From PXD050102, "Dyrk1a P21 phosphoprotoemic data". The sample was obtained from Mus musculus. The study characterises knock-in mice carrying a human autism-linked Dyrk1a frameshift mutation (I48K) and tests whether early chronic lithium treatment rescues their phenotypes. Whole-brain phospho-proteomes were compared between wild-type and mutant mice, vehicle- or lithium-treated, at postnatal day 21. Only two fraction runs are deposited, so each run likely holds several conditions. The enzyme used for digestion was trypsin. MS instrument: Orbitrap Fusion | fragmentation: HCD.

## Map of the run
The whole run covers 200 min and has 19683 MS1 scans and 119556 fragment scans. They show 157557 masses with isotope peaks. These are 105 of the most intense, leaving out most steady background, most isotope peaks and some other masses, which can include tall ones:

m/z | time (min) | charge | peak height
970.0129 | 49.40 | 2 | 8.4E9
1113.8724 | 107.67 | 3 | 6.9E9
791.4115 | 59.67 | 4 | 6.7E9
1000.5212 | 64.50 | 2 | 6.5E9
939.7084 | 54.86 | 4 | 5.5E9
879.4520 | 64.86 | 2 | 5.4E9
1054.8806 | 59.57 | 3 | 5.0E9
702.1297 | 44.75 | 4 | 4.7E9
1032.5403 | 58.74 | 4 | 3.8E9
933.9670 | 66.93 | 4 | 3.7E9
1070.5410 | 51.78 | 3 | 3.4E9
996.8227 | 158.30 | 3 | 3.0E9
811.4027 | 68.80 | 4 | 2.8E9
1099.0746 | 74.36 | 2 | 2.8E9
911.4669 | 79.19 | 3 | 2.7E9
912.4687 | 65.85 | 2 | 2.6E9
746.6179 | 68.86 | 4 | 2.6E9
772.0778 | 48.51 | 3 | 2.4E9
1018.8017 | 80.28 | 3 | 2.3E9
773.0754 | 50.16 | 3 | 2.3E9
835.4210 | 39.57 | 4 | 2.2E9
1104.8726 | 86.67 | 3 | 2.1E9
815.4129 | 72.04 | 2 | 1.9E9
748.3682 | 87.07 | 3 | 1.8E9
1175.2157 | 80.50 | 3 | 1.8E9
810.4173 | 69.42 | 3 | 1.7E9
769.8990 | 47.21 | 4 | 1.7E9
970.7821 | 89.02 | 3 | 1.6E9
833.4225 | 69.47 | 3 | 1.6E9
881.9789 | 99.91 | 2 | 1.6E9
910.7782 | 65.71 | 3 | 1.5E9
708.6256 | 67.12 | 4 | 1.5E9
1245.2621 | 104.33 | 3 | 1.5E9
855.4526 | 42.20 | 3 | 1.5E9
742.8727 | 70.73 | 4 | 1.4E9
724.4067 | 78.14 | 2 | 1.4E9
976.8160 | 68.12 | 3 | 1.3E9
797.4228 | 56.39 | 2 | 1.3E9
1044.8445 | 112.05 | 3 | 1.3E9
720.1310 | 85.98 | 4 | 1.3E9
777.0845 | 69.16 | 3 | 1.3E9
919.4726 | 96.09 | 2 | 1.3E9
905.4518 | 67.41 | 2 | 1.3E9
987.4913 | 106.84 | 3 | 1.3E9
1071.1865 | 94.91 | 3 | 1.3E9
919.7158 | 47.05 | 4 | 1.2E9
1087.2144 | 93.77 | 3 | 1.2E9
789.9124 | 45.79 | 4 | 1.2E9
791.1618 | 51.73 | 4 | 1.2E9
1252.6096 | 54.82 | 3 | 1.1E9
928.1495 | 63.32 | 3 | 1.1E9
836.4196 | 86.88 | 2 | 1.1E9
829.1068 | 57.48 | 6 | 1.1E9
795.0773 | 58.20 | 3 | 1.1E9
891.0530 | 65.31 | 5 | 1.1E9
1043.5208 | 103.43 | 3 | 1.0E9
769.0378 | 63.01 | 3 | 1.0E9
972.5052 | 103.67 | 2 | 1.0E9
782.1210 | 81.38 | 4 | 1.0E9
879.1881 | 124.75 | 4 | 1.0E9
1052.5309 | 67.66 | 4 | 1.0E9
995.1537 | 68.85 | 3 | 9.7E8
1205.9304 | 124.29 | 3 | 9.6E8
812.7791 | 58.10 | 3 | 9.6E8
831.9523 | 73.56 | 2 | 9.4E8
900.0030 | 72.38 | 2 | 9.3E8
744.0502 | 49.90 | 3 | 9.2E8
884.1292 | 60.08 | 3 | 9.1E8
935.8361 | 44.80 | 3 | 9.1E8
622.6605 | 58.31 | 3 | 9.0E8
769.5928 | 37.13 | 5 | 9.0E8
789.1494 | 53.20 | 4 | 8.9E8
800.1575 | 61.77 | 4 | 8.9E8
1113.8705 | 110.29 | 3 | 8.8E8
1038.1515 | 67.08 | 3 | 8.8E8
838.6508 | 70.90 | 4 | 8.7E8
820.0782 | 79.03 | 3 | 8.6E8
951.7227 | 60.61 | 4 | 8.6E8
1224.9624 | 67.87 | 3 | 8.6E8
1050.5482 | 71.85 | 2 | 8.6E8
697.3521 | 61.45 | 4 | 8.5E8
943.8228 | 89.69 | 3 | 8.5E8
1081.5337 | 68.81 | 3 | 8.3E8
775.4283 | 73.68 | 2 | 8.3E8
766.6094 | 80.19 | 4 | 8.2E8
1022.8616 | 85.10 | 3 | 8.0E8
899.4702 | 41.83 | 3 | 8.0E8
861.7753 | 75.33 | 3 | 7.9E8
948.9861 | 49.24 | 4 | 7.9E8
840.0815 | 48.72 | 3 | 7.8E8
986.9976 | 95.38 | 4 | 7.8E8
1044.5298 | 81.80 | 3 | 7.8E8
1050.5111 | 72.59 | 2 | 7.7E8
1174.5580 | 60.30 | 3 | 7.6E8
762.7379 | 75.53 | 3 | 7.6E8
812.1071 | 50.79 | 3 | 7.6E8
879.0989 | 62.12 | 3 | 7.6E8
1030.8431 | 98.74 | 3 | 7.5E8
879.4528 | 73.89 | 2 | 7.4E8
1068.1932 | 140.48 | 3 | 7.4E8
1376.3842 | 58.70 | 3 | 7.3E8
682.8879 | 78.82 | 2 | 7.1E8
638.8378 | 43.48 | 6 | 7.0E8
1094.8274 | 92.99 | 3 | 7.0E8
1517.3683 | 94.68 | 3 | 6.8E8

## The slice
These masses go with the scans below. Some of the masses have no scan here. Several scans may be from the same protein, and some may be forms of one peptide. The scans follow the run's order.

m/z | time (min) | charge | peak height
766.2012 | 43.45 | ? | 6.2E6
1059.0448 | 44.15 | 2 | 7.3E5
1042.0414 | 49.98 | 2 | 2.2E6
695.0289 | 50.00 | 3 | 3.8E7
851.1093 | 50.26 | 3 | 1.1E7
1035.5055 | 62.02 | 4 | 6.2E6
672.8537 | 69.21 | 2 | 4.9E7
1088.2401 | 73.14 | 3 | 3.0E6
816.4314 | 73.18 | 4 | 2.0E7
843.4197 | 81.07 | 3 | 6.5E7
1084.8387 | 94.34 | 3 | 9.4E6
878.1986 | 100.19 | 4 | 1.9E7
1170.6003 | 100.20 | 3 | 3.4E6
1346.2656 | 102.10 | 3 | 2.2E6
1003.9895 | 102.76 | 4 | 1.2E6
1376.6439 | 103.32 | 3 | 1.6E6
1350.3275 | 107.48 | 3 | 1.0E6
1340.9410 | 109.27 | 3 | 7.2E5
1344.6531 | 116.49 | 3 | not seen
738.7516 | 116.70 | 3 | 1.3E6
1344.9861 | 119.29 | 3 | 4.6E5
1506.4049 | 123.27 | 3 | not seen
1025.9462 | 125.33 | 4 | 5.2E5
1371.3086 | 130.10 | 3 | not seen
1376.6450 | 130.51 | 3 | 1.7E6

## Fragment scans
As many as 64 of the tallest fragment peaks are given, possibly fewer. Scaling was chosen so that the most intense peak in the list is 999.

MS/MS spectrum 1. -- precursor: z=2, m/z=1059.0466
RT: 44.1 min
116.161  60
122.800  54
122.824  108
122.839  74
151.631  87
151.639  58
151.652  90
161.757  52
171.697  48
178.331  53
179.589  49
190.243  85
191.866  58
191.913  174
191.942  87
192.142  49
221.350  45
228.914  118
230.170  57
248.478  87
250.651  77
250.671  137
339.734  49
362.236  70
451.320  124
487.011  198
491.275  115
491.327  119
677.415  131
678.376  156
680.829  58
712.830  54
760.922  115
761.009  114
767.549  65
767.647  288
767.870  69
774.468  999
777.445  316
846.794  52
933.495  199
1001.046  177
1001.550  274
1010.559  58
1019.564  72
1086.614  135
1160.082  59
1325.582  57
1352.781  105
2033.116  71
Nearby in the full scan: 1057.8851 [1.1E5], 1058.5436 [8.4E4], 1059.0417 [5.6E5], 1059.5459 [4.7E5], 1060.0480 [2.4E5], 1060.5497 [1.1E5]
Best hit: (+304.21)-GTSQVSS(+79.97)PSQPPEK(+304.21)
Reliability: 0.85
Competing matches: (+304.21)-GTSQVS(+79.97)SPSQPPEK(+304.21) (confidence 0.10)
Positional isomers that this scan does not fully resolve.
Source protein: [F-actin]-monooxygenase MICAL3 (Mical3, Q8CJ19)
Interpreted peaks for the leading candidate:
- 362.236: b1
- 451.320: y1
- 677.415: y3
- 678.376: b4
- 774.468: y4
- 777.445: b5
- 933.495: b7-H3PO4
- 1086.614: y7

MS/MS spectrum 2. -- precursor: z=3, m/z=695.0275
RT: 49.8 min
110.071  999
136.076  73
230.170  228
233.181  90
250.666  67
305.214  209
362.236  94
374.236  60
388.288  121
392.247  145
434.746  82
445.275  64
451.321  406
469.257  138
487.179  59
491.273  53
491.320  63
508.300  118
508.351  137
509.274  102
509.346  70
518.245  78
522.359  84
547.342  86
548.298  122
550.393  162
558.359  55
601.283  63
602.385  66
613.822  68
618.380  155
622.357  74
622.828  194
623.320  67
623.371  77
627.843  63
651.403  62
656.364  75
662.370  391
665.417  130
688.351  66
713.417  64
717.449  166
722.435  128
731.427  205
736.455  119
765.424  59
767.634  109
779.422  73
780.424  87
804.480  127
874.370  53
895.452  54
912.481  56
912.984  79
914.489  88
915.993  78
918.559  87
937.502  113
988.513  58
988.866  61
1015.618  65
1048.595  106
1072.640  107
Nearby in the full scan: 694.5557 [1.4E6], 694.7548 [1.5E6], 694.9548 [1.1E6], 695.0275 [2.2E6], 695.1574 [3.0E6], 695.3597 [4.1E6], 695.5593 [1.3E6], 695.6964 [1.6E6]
Best hit: (+304.21)-SPLEHS(+79.97)PSQADVK(+304.21)
Reliability: 0.99
Source protein: Voltage-gated delayed rectifier potassium channel KCNH5 (Kcnh5, Q920E3)
Interpreted peaks:
- 110.071: immonium H
- 305.214: whole tag
- 392.247: b1
- 434.746: b5 2+
- 451.321: y1
- 469.257: b6-H3PO4 2+
- 518.245: b6 2+
- 550.393: y2
- 601.283: b8-H2O 2+
- 602.385: b3
- 627.843: y9-H3PO4 2+
- 662.370: p-H3PO4 3+
- 665.417: y3
- 713.417: b4-H2O
- 731.427: b4
- 736.455: y4
- 937.502: b6-H3PO4
- 1048.595: y7

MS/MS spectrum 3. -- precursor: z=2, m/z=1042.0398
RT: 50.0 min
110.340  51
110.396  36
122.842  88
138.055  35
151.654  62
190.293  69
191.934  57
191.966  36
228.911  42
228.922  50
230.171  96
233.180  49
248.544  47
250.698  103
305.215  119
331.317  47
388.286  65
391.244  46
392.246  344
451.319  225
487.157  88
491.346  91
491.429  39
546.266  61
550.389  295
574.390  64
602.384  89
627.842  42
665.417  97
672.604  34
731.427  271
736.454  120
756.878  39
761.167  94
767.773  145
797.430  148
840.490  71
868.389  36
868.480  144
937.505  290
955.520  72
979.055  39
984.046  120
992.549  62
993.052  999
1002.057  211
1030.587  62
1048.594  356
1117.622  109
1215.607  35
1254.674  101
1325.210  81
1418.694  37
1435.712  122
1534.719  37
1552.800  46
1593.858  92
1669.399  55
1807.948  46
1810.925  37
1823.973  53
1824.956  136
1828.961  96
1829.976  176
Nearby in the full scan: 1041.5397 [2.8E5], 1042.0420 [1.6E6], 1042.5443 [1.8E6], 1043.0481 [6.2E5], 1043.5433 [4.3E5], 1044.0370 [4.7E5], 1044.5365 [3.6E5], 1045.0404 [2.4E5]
Same neutral mass as scan 2, in a different charge state and at about the same time. The peaks in common include scan 2's b1, b3, b4, y1, y2, y3, y4 and y7.
Best hit: (+304.21)-SPLEHS(+79.97)PSQADVK(+304.21)
Reliability: 0.95
Source protein: Voltage-gated delayed rectifier potassium channel KCNH5 (Kcnh5, Q920E3)
Interpreted peaks:
- 305.215: whole tag
- 392.246: b1
- 451.319: y1
- 550.389: y2
- 574.390: a3
- 602.384: b3
- 627.842: y9-H3PO4 2+
- 665.417: y3
- 731.427: b4
- 736.454: y4
- 797.430: y12-H3PO4 2+
- 840.490: a5
- 868.480: b5
- 937.505: b6-H3PO4
- 993.052: p-H3PO4 2+
- 1030.587: y7-H2O
- 1048.594: y7
- 1117.622: y8-H3PO4
- 1215.607: y8
- 1254.674: y9-H3PO4
- 1435.712: b11-H3PO4
- 1593.858: y12-H3PO4

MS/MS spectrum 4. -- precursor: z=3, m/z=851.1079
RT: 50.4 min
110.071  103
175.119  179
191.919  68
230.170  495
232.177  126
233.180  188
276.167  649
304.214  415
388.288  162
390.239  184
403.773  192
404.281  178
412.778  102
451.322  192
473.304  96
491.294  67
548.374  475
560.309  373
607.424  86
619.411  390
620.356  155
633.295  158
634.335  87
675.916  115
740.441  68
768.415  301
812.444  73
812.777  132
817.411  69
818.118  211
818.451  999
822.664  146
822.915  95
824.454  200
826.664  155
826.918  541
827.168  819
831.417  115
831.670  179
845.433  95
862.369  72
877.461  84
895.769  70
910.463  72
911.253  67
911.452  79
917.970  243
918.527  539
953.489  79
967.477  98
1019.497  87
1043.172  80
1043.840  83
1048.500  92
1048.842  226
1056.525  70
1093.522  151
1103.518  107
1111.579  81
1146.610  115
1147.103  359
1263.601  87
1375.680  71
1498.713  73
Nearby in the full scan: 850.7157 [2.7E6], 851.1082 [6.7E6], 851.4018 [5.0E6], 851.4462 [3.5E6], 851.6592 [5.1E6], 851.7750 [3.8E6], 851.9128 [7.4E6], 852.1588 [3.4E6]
Best hit: (+304.21)-VS(+79.97)ENEEEK(+304.21)PSDAPK(+304.21)
Reliability: 0.99
Source protein: [F-actin]-monooxygenase MICAL3 (Mical3, Q8CJ19)
Interpreted peaks:
- 404.281: b1
- 451.322: y1
- 473.304: b2-H3PO4
- 548.374: y2
- 619.411: y3
- 675.916: y7 2+
- 740.441: y8 2+
- 768.415: b8-H3PO4 2+
- 817.411: b8 2+
- 818.451: p-H3PO4 3+
- 845.433: p-NH3 3+
- 917.970: b11-H3PO4 2+
- 918.527: y6
- 953.489: b12-H3PO4 2+
- 1103.518: b7-H3PO4

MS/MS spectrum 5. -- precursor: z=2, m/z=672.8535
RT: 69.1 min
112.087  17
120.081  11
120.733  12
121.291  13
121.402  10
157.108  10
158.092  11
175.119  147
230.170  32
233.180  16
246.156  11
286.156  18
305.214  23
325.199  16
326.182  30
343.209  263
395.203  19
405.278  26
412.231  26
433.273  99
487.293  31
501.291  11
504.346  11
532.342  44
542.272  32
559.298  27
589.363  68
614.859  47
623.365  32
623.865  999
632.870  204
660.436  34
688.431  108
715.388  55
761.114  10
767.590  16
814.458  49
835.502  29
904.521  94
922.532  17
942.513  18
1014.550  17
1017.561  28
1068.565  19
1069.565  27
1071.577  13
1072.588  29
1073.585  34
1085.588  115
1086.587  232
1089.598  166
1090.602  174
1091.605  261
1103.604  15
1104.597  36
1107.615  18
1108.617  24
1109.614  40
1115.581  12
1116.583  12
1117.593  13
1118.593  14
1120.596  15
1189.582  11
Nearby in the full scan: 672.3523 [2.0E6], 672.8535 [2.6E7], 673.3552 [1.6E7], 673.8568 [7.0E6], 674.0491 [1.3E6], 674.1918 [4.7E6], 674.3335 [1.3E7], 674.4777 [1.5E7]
Best hit: (+304.21)-QVGVFS(+79.97)PAR
Reliability: 0.99
Source protein: [F-actin]-monooxygenase MICAL3 (Mical3, Q8CJ19)
Interpreted peaks:
- 112.087: immonium R-NH3
- 120.081: immonium F
- 157.108: y1-H2O
- 158.092: y1-NH3
- 175.119: y1
- 246.156: y2
- 305.214: whole tag
- 325.199: y3-H2O
- 326.182: y3-NH3
- 343.209: y3
- 405.278: a1
- 412.231: y4-H3PO4
- 433.273: b1
- 504.346: a2
- 532.342: b2
- 559.298: y5-H3PO4
- 589.363: b3
- 623.865: p-H3PO4 2+
- 660.436: a4
- 688.431: b4
- 715.388: y7-H3PO4
- 814.458: y8-H3PO4
- 835.502: b5
- 904.521: b6-H3PO4

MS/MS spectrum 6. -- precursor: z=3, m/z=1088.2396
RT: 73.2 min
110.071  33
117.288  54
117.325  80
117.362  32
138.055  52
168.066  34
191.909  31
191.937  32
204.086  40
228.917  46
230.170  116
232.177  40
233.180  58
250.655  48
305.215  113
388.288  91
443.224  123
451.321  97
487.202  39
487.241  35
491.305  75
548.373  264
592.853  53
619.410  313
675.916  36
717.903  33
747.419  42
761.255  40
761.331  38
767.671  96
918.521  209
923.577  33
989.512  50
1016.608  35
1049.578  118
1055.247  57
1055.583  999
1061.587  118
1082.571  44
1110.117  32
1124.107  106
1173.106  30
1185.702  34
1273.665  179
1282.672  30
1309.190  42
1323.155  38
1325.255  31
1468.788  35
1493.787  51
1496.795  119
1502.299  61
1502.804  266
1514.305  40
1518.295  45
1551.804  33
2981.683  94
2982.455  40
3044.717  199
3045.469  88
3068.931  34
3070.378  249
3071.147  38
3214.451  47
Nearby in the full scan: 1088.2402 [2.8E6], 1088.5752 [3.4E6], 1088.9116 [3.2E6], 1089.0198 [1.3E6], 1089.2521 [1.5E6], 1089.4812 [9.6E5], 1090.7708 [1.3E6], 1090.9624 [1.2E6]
Relative to scan 4, the neutral mass is about 711.40 Da heavier. The peaks in common include scan 4's y1, y2, y3, y6 and y7 2+. Shifted by that mass, divided by the ion's charge: that scan's b8 2+ to 1173.106 (b14 2+ here).
Best hit: (+304.21)-AELELRVS(+79.97)ENEEEK(+304.21)PSDAPK(+304.21)
Reliability: 0.90
Source protein: [F-actin]-monooxygenase MICAL3 (Mical3, Q8CJ19)
Interpreted peaks:
- 305.215: whole tag
- 451.321: y1
- 548.373: y2
- 592.853: b8-H3PO4 2+
- 619.410: y3
- 675.916: y7 2+
- 747.419: b4
- 918.521: y6
- 1016.608: b6
- 1055.583: p-H3PO4 3+
- 1082.571: p-NH3 3+
- 1124.107: b14-H3PO4 2+
- 1173.106: b14 2+
- 1273.665: b17-H3PO4 2+
- 1282.672: b8
- 1309.190: b18-H3PO4 2+

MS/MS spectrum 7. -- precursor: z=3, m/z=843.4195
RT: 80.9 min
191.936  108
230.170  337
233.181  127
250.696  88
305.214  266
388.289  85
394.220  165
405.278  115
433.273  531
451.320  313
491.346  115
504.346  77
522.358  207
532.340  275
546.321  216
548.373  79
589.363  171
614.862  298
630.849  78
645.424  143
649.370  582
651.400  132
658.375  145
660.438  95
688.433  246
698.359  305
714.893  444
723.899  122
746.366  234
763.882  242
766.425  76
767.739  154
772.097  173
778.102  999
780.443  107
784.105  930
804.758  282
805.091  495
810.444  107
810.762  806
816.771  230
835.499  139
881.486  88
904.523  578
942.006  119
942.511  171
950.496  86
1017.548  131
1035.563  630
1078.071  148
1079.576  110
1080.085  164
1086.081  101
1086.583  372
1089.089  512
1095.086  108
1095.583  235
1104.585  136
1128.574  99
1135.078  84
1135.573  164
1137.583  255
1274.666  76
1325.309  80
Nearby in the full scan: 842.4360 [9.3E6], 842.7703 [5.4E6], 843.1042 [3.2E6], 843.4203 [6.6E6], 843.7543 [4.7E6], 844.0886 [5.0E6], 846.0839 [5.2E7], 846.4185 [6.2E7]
Relative to scan 5, the neutral mass is about 1183.54 Da heavier. The peaks in common include that scan's b1, b2, b3, b4 and b5.
Best hit: (+304.21)-QVGVFS(+79.97)PARS(+79.97)PGTEEAK(+304.21)
Reliability: 0.99
Source protein: [F-actin]-monooxygenase MICAL3 (Mical3, Q8CJ19)
Interpreted peaks:
- 305.214: whole tag
- 405.278: a1
- 433.273: b1
- 451.320: y1
- 504.346: a2
- 522.358: y2
- 532.340: b2
- 589.363: b3
- 614.862: b9-H3PO4 2+
- 630.849: y9-H3PO4 2+
- 651.400: y3
- 660.438: a4
- 688.433: b4
- 698.359: b10-H3PO4 2+
- 714.893: y11-H3PO4 2+
- 763.882: y11 2+
- 780.443: y4
- 810.762: p-H3PO4 3+
- 835.499: b5
- 881.486: y5
- 904.523: b6-H3PO4
- 1017.548: y7-H2O
- 1035.563: y7
- 1104.585: y8-H3PO4

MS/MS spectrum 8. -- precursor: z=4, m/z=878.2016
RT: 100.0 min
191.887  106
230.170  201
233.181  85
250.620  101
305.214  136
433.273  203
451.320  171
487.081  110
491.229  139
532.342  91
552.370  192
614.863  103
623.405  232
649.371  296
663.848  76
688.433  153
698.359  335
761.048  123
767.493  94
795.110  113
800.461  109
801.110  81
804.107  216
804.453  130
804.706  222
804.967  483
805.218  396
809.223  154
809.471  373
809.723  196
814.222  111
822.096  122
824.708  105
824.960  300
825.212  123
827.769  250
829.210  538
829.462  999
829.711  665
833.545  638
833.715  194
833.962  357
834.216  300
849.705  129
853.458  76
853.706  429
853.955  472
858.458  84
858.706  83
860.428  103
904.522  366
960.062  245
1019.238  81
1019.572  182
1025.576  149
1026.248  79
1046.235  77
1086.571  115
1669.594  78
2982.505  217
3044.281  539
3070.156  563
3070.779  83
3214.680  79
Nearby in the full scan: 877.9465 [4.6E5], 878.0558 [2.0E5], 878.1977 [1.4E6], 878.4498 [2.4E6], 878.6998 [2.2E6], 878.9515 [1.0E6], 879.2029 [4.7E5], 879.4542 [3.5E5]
Compared with scan 7, the neutral mass is about 981.54 Da heavier. Shared peaks include scan 7's b1, b2, b4 and y1.
Best hit: (+304.21)-QVGVFS(+79.97)PARS(+79.97)PGTEEAK(+304.21)S(+79.97)PLATK(+304.21)
Reliability: 0.80
Competing matches: (+304.21)-QVGVFS(+79.97)PARS(+79.97)PGT(+79.97)EEAK(+304.21)SPLATK(+304.21) (confidence 0.10)
Positional isomers that this scan does not fully resolve.
Source protein: [F-actin]-monooxygenase MICAL3 (Mical3, Q8CJ19)
Interpreted peaks for the leading candidate:
- 305.214: whole tag
- 433.273: b1
- 451.320: y1
- 532.342: b2
- 552.370: y2
- 614.863: b9-H3PO4 2+
- 623.405: y3
- 663.848: b9 2+
- 688.433: b4
- 698.359: b10-H3PO4 2+
- 833.545: y5
- 853.706: p-H3PO4 4+
- 853.955: p-H3PO4 4+ isotope
- 904.522: b6-H3PO4
- 960.062: y13-H3PO4 2+

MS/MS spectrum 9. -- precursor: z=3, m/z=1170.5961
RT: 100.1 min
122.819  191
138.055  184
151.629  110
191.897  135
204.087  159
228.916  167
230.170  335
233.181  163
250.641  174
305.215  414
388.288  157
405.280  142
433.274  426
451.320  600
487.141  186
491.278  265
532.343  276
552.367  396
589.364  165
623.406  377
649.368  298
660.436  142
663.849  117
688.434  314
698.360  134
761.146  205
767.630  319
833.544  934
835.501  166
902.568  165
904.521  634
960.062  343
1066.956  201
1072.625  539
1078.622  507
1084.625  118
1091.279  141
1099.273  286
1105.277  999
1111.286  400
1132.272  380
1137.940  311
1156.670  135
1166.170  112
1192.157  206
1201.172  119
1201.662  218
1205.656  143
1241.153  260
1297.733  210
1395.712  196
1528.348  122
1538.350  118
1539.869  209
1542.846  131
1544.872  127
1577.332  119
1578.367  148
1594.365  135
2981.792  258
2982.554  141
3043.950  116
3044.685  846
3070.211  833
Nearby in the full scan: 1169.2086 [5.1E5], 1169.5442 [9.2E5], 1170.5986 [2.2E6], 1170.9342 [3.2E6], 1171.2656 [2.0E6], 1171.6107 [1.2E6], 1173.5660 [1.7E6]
Compared with scan 7, the neutral mass is about 981.53 Da heavier. Recurring here: that scan's b1, b2, b3, b4, b5 and y1.
Best hit: (+304.21)-QVGVFS(+79.97)PARS(+79.97)PGTEEAK(+304.21)S(+79.97)PLATK(+304.21)
Reliability: 0.95
Source protein: [F-actin]-monooxygenase MICAL3 (Mical3, Q8CJ19)
Interpreted peaks:
- 305.215: whole tag
- 405.280: a1
- 433.274: b1
- 451.320: y1
- 532.343: b2
- 552.367: y2
- 589.364: b3
- 623.406: y3
- 660.436: a4
- 663.849: b9 2+
- 688.434: b4
- 698.360: b10-H3PO4 2+
- 833.544: y5
- 835.501: b5
- 902.568: y6-H3PO4
- 904.521: b6-H3PO4
- 960.062: y13-H3PO4 2+
- 1137.940: p-H3PO4 3+
- 1205.656: y17-H3PO4 2+
- 1395.712: b10-H3PO4

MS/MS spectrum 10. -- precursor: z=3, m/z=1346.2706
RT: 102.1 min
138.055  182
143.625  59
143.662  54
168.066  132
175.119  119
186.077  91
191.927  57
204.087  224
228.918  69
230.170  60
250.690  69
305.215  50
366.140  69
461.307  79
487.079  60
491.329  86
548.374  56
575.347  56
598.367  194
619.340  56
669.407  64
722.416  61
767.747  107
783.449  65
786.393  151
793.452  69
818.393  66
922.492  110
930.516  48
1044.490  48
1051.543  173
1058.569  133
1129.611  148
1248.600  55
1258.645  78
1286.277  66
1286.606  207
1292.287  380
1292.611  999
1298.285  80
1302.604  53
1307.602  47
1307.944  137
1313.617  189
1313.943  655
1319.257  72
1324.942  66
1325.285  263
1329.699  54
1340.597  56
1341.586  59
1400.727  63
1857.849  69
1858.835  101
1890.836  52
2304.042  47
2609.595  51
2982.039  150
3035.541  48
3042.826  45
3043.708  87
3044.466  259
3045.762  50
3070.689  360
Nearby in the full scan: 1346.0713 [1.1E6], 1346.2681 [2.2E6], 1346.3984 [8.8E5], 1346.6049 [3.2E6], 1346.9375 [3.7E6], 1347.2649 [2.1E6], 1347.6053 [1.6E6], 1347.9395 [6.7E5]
Best hit: (+304.21)-GVNFAEEPM(+15.99)RS(+79.97)DSENGEEEEAAEAGAFNAPVINR
Reliability: 0.95
Source protein: cAMP-dependent protein kinase type II-beta regulatory subunit (Prkar2b, P31324)
Interpreted peaks:
- 175.119: y1
- 305.215: whole tag
- 461.307: b2
- 575.347: b3
- 598.367: y5
- 669.407: y6
- 722.416: b4
- 783.449: y7
- 793.452: b5
- 818.393: b12-H3PO4 2+
- 922.492: b6
- 930.516: y8
- 1044.490: y20 2+
- 1051.543: b7
- 1058.569: y10
- 1129.611: y11
- 1258.645: y12
- 1313.617: p-H3PO4 3+
- 1313.943: p-H3PO4 3+ isotope
- 1324.942: p-CH4SO 3+
- 1325.285: p-CH4SO 3+ isotope
- 1329.699: y13
- 1340.597: p-NH3 3+
- 1400.727: y14
- 2304.042: y22

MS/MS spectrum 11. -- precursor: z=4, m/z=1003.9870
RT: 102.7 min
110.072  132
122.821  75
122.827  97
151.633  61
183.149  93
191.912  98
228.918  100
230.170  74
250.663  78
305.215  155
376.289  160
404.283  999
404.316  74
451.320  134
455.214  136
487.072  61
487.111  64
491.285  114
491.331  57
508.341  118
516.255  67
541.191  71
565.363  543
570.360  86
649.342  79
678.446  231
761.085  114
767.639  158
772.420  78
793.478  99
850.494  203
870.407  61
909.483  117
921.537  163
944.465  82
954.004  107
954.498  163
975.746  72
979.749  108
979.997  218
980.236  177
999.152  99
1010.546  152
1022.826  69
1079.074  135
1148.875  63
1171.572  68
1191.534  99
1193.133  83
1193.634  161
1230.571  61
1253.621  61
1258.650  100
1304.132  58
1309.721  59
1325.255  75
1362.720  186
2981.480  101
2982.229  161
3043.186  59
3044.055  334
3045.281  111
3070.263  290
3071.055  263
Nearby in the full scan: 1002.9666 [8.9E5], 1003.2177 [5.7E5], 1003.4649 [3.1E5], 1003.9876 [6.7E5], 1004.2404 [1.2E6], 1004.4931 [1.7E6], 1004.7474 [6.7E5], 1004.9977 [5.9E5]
Best hit: (+304.21)-VPS(+79.97)SDGDSC(+57.02)PLEDLHLSRPQEPYQAGDLGGK(+304.21)
Reliability: 0.80
Competing matches: (+304.21)-VPSS(+79.97)DGDSC(+57.02)PLEDLHLSRPQEPYQAGDLGGK(+304.21) (confidence 0.20)
Positional isomers that this scan does not fully resolve.
Source protein: Uncharacterized protein KIAA1755 homolog (Q8BWG4)
Interpreted peaks for the leading candidate:
- 110.072: immonium H
- 305.215: whole tag
- 376.289: a1
- 404.283: b1
- 451.320: y1
- 455.214: internal PLED
- 508.341: y2
- 565.363: y3
- 570.360: b3-H3PO4
- 678.446: y4
- 772.420: b5-H3PO4
- 793.478: y5
- 850.494: y6
- 870.407: b5
- 921.537: y7
- 944.465: b7-H3PO4
- 954.004: y15 2+
- 954.498: y15 2+ isotope
- 1010.546: y16 2+
- 1079.074: y17 2+
- 1191.534: b9-H3PO4
- 1193.133: y19 2+
- 1193.634: y19 2+ isotope
- 1309.721: y10
- 1362.720: y22 2+

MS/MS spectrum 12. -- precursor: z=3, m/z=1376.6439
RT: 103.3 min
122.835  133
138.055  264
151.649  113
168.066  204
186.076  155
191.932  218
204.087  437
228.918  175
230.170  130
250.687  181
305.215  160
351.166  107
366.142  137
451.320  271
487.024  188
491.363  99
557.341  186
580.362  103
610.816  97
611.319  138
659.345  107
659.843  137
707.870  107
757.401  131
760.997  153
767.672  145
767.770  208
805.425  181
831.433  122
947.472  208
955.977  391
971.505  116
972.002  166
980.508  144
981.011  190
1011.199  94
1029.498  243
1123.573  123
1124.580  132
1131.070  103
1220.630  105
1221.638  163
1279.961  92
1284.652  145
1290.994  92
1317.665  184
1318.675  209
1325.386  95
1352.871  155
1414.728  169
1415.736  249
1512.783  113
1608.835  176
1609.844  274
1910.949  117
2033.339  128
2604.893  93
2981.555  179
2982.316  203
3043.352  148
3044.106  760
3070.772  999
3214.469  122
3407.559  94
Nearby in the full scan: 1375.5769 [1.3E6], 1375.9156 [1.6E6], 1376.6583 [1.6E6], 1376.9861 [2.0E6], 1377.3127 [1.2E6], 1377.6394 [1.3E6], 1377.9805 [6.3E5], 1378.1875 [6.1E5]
Best hit: none found

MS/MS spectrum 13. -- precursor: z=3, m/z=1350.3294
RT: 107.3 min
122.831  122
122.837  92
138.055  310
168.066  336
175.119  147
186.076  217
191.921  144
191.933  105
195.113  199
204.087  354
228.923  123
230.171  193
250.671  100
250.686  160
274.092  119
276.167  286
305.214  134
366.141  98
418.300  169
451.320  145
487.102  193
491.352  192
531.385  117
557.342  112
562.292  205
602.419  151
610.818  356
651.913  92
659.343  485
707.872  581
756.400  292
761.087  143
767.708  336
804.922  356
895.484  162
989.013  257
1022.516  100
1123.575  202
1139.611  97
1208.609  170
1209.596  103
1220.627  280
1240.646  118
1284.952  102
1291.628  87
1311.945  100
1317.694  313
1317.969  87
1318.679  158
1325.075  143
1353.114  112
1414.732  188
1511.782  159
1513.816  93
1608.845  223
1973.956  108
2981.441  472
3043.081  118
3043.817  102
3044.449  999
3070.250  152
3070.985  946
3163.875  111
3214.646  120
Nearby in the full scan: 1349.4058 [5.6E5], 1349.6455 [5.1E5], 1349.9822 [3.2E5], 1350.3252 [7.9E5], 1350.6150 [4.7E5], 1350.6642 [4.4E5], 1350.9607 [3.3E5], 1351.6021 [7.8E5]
Best hit: (+304.21)-TLGSQSFNTS(+79.97)DSTM(+15.99)LTPPSSPPPPPPPNEEPATLR isolated at M+1
Reliability: 0.30
Competing matches: (+304.21)-TLGSQSFNTSDSTM(+15.99)LT(+79.97)PPSSPPPPPPPNEEPATLR isolated at M+1 (confidence 0.25); (+304.21)-TLGSQSFNTSDS(+79.97)TM(+15.99)LTPPSSPPPPPPPNEEPATLR isolated at M+1 (confidence 0.20); (+304.21)-TLGSQSFNTSDST(+79.97)M(+15.99)LTPPSSPPPPPPPNEEPATLR isolated at M+1 (confidence 0.05)
Positional isomers that this scan does not fully resolve.
Source protein: [F-actin]-monooxygenase MICAL3 (Mical3, Q8CJ19), if the peptide is right
Interpreted peaks for the leading candidate:
- 175.119: y1
- 305.214: whole tag
- 491.352: a2
- 557.342: y5
- 562.292: y10 2+
- 610.818: y11 2+
- 659.343: y12 2+
- 707.872: y13 2+
- 756.400: y14 2+
- 804.922: y15 2+
- 989.013: y19 2+
- 1123.575: y10
- 1139.611: b8
- 1220.627: y11
- 1240.646: b9
- 1317.694: y12
- 1414.732: y13
- 1511.782: y14
- 1608.845: y15
- 1973.956: b16-H3PO4

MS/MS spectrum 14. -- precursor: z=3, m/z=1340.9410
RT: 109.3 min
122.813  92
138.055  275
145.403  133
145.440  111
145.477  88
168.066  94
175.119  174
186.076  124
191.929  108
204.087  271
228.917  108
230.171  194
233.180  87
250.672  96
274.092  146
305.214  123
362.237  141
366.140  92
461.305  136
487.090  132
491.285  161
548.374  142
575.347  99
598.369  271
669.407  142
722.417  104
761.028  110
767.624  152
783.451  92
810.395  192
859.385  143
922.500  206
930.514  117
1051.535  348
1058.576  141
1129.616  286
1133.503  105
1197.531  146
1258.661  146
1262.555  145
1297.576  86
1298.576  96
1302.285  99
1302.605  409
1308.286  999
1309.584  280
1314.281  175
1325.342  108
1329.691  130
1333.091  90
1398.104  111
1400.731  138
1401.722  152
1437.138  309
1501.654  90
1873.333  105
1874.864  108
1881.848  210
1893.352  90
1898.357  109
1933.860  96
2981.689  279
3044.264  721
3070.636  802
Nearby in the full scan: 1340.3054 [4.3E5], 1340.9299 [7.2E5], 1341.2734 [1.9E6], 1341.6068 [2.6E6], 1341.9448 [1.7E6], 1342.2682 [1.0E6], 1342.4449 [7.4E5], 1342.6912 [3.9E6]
Relative to scan 10, the neutral mass is about 15.99 Da lighter. The peaks in common include scan 10's y6, y7, y8, y10, y11, y12, y13 and y14.
Best hit: (+304.21)-GVNFAEEPMRS(+79.97)DSENGEEEEAAEAGAFNAPVINR
Reliability: 0.99
Source protein: cAMP-dependent protein kinase type II-beta regulatory subunit (Prkar2b, P31324)
Interpreted peaks:
- 175.119: y1
- 305.214: whole tag
- 362.237: b1
- 461.305: b2
- 575.347: b3
- 598.369: y5
- 669.407: y6
- 722.417: b4
- 783.451: y7
- 810.395: b12-H3PO4 2+
- 859.385: b12 2+
- 922.500: b6
- 930.514: y8
- 1051.535: b7
- 1058.576: y10
- 1129.616: y11
- 1197.531: b19-H3PO4 2+
- 1258.661: y12
- 1297.576: b21-H3PO4 2+
- 1308.286: p-H3PO4 3+
- 1329.691: y13
- 1333.091: b22-H3PO4 2+
- 1400.731: y14
- 1401.722: y14 isotope
- 1874.864: b33-H3PO4 2+
- 1933.860: b14

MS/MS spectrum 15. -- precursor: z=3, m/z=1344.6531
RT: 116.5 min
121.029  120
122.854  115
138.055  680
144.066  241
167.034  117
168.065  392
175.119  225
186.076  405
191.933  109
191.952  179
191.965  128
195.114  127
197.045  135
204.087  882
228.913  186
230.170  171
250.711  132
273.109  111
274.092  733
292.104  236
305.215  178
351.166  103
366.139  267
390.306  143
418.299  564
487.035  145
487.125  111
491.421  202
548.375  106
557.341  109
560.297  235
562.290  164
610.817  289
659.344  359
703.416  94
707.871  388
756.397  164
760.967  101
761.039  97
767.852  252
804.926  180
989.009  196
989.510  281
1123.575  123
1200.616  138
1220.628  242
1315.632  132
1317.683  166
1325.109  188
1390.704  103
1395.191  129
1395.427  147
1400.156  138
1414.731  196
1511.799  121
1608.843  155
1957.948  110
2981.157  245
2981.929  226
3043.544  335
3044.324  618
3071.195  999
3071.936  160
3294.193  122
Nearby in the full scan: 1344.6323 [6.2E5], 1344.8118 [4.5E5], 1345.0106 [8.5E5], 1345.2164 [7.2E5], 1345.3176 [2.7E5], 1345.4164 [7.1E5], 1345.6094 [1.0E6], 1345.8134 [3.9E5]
Best hit: (+304.21)-T(+79.97)LGSQSFNTSDSTMLTPPSSPPPPPPPNEEPATLR
Reliability: 0.40
Competing matches: (+304.21)-TLGSQS(+79.97)FNTSDSTMLTPPSSPPPPPPPNEEPATLR (confidence 0.30); (+304.21)-TLGS(+79.97)QSFNTSDSTMLTPPSSPPPPPPPNEEPATLR (confidence 0.15)
Positional isomers that this scan does not fully resolve.
Source protein: [F-actin]-monooxygenase MICAL3 (Mical3, Q8CJ19)
Interpreted peaks for the leading candidate:
- 175.119: y1
- 305.215: whole tag
- 557.341: y5
- 562.290: y10 2+
- 610.817: y11 2+
- 659.344: y12 2+
- 707.871: y13 2+
- 756.397: y14 2+
- 804.926: y15 2+
- 989.009: y19 2+
- 989.510: y19 2+ isotope
- 1123.575: y10
- 1220.628: y11
- 1317.683: y12
- 1414.731: y13
- 1511.799: y14
- 1608.843: y15
- 1957.948: b16-H3PO4

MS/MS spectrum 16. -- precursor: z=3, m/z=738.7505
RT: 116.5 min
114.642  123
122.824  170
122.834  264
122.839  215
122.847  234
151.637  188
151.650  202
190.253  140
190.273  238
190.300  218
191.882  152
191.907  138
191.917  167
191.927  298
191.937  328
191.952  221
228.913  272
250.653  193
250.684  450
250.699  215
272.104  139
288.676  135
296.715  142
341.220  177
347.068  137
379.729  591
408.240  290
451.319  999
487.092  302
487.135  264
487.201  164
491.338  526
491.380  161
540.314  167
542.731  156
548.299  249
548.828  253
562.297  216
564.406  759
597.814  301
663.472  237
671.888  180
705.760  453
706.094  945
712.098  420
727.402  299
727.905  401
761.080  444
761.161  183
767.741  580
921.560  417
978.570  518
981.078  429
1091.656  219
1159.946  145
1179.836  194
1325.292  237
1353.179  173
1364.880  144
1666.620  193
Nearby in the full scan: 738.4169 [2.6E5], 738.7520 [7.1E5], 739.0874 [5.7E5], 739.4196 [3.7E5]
Best hit: (+304.21)-DRLS(+79.97)GPLAVEEVLK(+304.21)
Reliability: 0.99
Source protein: [F-actin]-monooxygenase MICAL3 (Mical3, Q8CJ19)
Interpreted peaks:
- 288.676: b2 2+
- 379.729: b4-H3PO4 2+
- 408.240: b5-H3PO4 2+
- 451.319: y1
- 548.828: b8-H3PO4 2+
- 562.297: b7 2+
- 564.406: y2
- 597.814: b8 2+
- 663.472: y3
- 706.094: p-H3PO4 3+
- 727.402: b11-H3PO4 2+
- 727.905: b11-H3PO4 2+ isotope
- 921.560: y5
- 1091.656: y7

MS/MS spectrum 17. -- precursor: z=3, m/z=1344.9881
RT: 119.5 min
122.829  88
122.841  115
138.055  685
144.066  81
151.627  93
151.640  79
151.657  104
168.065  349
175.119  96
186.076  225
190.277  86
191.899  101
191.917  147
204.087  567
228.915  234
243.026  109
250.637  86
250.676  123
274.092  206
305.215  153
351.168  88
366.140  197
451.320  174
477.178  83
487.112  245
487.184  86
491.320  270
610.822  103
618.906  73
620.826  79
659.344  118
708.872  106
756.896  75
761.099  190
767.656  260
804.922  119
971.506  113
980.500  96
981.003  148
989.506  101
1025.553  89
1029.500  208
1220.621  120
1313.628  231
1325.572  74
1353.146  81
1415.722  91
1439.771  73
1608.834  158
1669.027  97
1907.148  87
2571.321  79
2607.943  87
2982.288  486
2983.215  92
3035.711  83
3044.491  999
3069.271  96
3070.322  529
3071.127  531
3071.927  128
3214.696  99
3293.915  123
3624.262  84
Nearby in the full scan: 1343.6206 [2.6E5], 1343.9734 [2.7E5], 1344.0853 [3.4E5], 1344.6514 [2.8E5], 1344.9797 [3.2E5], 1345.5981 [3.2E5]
Best hit: (+304.21)-TLGSQSFNTSDSTMLTPPSS(+79.97)PPPPPPPNEEPATLR isolated at M+1
Reliability: 0.20
Competing matches: (+304.21)-TLGSQSFNTS(+79.97)DSTMLTPPSSPPPPPPPNEEPATLR isolated at M+1 (confidence 0.10); (+304.21)-TLGSQSFNTSDSTMLT(+79.97)PPSSPPPPPPPNEEPATLR isolated at M+1 (confidence 0.10); (+304.21)-TLGSQSFNTSDS(+79.97)TMLTPPSSPPPPPPPNEEPATLR isolated at M+1 (confidence 0.10)
Positional isomers that this scan does not fully resolve.
Source protein: [F-actin]-monooxygenase MICAL3 (Mical3, Q8CJ19), if the peptide is right
Interpreted peaks for the leading candidate:
- 175.119: y1
- 305.215: whole tag
- 610.822: y11 2+
- 659.344: y12 2+
- 804.922: y15 2+
- 1025.553: b7
- 1220.621: y11
- 1353.146: y25 2+
- 1608.834: y15

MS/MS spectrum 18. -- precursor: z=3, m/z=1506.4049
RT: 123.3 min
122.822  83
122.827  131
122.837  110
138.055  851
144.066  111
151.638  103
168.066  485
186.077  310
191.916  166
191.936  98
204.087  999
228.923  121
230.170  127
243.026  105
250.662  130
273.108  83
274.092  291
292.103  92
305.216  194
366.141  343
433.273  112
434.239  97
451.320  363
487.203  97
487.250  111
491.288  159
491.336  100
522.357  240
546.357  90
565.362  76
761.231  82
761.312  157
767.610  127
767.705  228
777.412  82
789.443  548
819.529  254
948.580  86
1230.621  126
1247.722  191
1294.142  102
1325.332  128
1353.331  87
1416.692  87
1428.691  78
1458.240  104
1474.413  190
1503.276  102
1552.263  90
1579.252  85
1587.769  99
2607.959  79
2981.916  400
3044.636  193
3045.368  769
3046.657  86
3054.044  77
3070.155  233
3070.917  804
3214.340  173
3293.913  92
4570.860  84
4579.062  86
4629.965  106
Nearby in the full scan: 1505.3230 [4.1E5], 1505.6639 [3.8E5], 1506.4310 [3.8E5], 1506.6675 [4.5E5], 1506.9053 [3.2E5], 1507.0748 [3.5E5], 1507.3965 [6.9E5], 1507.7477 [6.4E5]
Best hit: (+304.21)-GALQDGPTADAN(+0.98)GLAS(+79.97)VAASSAERSPGTSMNGLEEPSIAK(+304.21)
Reliability: 0.75
Competing matches: (+304.21)-GALQDGPTADANGLAS(+79.97)VAASSAERSPGTSMN(+0.98)GLEEPSIAK(+304.21) (confidence 0.05)
Source protein: [F-actin]-monooxygenase MICAL3 (Mical3, Q8CJ19), if the peptide is right
Interpreted peaks for the leading candidate:
- 305.216: whole tag
- 433.273: b2
- 451.320: y1
- 522.357: y2
- 546.357: b3
- 789.443: b5
- 819.529: y5
- 1230.621: b10
- 1247.722: y9
- 1416.692: b12

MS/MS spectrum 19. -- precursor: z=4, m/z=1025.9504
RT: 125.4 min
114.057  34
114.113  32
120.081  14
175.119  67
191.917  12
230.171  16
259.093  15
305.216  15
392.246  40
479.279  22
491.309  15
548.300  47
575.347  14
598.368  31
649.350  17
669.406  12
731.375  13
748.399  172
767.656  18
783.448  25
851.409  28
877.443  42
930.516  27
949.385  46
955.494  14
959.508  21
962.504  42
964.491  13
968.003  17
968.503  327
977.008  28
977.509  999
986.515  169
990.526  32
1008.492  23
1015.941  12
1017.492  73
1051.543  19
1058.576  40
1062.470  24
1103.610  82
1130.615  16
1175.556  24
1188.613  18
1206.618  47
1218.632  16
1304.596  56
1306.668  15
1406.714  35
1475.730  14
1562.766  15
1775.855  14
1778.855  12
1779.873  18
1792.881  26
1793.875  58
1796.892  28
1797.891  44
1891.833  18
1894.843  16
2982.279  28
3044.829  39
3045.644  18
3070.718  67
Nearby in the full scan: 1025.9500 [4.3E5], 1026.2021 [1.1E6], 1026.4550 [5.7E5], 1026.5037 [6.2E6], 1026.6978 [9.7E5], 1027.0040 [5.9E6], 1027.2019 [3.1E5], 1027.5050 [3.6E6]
Compared with scan 14, the neutral mass is about 79.97 Da heavier. The peaks in common include scan 14's b3, b7, y1, y5, y6, y7, y8 and y10.
Best hit: (+304.21)-GVNFAEEPMRS(+79.97)DS(+79.97)ENGEEEEAAEAGAFNAPVINR
Reliability: 0.60
Source protein: cAMP-dependent protein kinase type II-beta regulatory subunit (Prkar2b, P31324), if the peptide is right
Interpreted peaks:
- 120.081: immonium F
- 175.119: y1
- 305.216: whole tag
- 575.347: b3
- 598.368: y5
- 669.406: y6
- 783.448: y7
- 930.516: y8
- 1051.543: b7
- 1058.576: y10

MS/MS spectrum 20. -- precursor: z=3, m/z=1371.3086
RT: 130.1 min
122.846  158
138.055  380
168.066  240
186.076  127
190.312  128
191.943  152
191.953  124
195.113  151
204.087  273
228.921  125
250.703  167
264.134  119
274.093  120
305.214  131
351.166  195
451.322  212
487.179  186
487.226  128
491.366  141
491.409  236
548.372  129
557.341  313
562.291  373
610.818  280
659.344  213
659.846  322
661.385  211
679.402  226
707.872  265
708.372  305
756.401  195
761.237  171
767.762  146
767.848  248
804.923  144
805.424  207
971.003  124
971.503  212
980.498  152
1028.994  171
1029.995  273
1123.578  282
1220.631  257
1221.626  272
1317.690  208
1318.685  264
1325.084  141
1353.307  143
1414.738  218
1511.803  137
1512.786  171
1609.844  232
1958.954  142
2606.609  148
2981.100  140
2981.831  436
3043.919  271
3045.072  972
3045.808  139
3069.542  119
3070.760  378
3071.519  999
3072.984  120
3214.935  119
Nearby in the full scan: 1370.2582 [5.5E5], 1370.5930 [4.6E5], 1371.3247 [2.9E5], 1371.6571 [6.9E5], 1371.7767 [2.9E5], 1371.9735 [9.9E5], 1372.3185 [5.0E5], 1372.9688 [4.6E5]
Best hit: (+304.21)-TLGSQS(+79.97)FNTSDSTMLTPPSS(+79.97)PPPPPPPNEEPATLR
Reliability: 0.15
Competing matches: (+304.21)-T(+79.97)LGSQSFNTSDSTMLTPPSS(+79.97)PPPPPPPNEEPATLR (confidence 0.15); (+304.21)-TLGS(+79.97)QSFNTSDSTMLTPPSS(+79.97)PPPPPPPNEEPATLR (confidence 0.05)
Positional isomers that this scan does not fully resolve.
Source protein: [F-actin]-monooxygenase MICAL3 (Mical3, Q8CJ19), if the peptide is right
Interpreted peaks for the leading candidate:
- 305.214: whole tag
- 548.372: a3
- 557.341: y5
- 562.291: y10 2+
- 610.818: y11 2+
- 659.344: y12 2+
- 659.846: y12 2+ isotope
- 707.872: y13 2+
- 708.372: y13 2+ isotope
- 756.401: y14 2+
- 804.923: y15 2+
- 805.424: y15 2+ isotope
- 1028.994: y19 2+
- 1123.578: y10
- 1220.631: y11
- 1221.626: y11 isotope
- 1317.690: y12
- 1318.685: y12 isotope
- 1414.738: y13
- 1511.803: y14

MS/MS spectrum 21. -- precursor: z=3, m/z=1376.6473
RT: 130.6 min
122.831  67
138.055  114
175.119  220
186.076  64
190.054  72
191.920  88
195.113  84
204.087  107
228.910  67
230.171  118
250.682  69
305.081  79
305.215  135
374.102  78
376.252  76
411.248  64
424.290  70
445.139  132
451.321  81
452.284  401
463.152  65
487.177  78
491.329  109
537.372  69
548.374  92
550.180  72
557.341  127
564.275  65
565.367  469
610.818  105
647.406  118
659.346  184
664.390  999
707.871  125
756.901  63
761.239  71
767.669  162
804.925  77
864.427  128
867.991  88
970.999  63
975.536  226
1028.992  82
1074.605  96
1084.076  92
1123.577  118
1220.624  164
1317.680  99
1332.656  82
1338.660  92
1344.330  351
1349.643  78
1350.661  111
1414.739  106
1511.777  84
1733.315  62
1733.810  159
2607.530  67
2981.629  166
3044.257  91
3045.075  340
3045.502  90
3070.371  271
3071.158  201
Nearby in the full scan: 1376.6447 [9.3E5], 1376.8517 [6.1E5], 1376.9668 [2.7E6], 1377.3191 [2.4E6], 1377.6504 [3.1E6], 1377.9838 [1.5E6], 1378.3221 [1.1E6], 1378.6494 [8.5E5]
Best hit: (+304.21)-TLGSQS(+79.97)FNTSDSTM(+15.99)LTPPSS(+79.97)PPPPPPPNEEPATLR
Reliability: 0.25
Competing matches: (+304.21)-TLGS(+79.97)QSFNTSDSTM(+15.99)LTPPSS(+79.97)PPPPPPPNEEPATLR (confidence 0.15); (+304.21)-T(+79.97)LGSQSFNTSDSTM(+15.99)LTPPSS(+79.97)PPPPPPPNEEPATLR (confidence 0.10); (+304.21)-TLGSQS(+79.97)FNTSDSTM(+15.99)LTPPS(+79.97)SPPPPPPPNEEPATLR (confidence 0.05)
Positional isomers that this scan does not fully resolve.
Source protein: [F-actin]-monooxygenase MICAL3 (Mical3, Q8CJ19), if the peptide is right
Interpreted peaks for the leading candidate:
- 175.119: y1
- 305.215: whole tag
- 548.374: a3
- 557.341: y5
- 610.818: y11 2+
- 659.346: y12 2+
- 707.871: y13 2+
- 804.925: y15 2+
- 1028.992: y19 2+
- 1123.577: y10
- 1220.624: y11
- 1317.680: y12
- 1414.739: y13
- 1511.777: y14

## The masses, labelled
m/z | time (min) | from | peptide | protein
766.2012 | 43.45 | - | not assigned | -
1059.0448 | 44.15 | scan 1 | (+304.21)-GTSQVSS(+79.97)PSQPPEK(+304.21) (site uncertain) | Mical3
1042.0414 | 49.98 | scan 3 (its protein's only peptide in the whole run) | (+304.21)-SPLEHS(+79.97)PSQADVK(+304.21) | Kcnh5 (rests on one peptide)
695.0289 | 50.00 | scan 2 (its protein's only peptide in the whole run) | (+304.21)-SPLEHS(+79.97)PSQADVK(+304.21) | Kcnh5 (rests on one peptide)
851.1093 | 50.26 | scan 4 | (+304.21)-VS(+79.97)ENEEEK(+304.21)PSDAPK(+304.21) | Mical3
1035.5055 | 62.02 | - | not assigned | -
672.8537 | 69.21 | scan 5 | (+304.21)-QVGVFS(+79.97)PAR | Mical3
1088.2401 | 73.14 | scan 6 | (+304.21)-AELELRVS(+79.97)ENEEEK(+304.21)PSDAPK(+304.21) | Mical3
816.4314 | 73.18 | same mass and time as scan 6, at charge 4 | (+304.21)-AELELRVS(+79.97)ENEEEK(+304.21)PSDAPK(+304.21) | Mical3
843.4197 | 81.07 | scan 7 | (+304.21)-QVGVFS(+79.97)PARS(+79.97)PGTEEAK(+304.21) | Mical3
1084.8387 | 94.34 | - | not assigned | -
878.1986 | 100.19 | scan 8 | (+304.21)-QVGVFS(+79.97)PARS(+79.97)PGTEEAK(+304.21)S(+79.97)PLATK(+304.21) (site uncertain) | Mical3
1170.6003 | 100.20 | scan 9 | (+304.21)-QVGVFS(+79.97)PARS(+79.97)PGTEEAK(+304.21)S(+79.97)PLATK(+304.21) | Mical3
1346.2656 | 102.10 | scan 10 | (+304.21)-GVNFAEEPM(+15.99)RS(+79.97)DSENGEEEEAAEAGAFNAPVINR | Prkar2b
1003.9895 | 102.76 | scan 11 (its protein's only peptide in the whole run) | (+304.21)-VPS(+79.97)SDGDSC(+57.02)PLEDLHLSRPQEPYQAGDLGGK(+304.21) (site uncertain) | Uncharacterized protein KIAA1755 homolog (Q8BWG4) (rests on one peptide)
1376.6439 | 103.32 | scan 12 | not assigned | -
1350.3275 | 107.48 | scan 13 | (+304.21)-TLGSQSFNTS(+79.97)DSTM(+15.99)LTPPSSPPPPPPPNEEPATLR isolated at M+1 (only a guess) | Mical3, if the peptide is right
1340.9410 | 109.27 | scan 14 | (+304.21)-GVNFAEEPMRS(+79.97)DSENGEEEEAAEAGAFNAPVINR | Prkar2b
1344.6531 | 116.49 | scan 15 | (+304.21)-T(+79.97)LGSQSFNTSDSTMLTPPSSPPPPPPPNEEPATLR (site uncertain) | Mical3
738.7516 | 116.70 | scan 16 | (+304.21)-DRLS(+79.97)GPLAVEEVLK(+304.21) | Mical3
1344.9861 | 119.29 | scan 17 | (+304.21)-TLGSQSFNTSDSTMLTPPSS(+79.97)PPPPPPPNEEPATLR isolated at M+1 (only a guess) | Mical3, if the peptide is right
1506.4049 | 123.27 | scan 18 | (+304.21)-GALQDGPTADAN(+0.98)GLAS(+79.97)VAASSAERSPGTSMNGLEEPSIAK(+304.21) (uncertain) | Mical3, if the peptide is right
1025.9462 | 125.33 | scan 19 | (+304.21)-GVNFAEEPMRS(+79.97)DS(+79.97)ENGEEEEAAEAGAFNAPVINR (uncertain) | Prkar2b, if the peptide is right
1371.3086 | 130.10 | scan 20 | (+304.21)-TLGSQS(+79.97)FNTSDSTMLTPPSS(+79.97)PPPPPPPNEEPATLR (only a guess) | Mical3, if the peptide is right
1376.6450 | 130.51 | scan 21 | (+304.21)-TLGSQS(+79.97)FNTSDSTM(+15.99)LTPPSS(+79.97)PPPPPPPNEEPATLR (only a guess) | Mical3, if the peptide is right

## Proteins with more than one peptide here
- Scans 1, 4, 5, 6, 7, 8, 9, 15 and 16: 8 peptides of [F-actin]-monooxygenase MICAL3 (Mical3, Q8CJ19). These scans cover residues 1124-1143, 1148-1184, 1304-1317 and 1437-1471 of its 1993 residues. Scans 13, 17, 18, 20 and 21 may belong here too.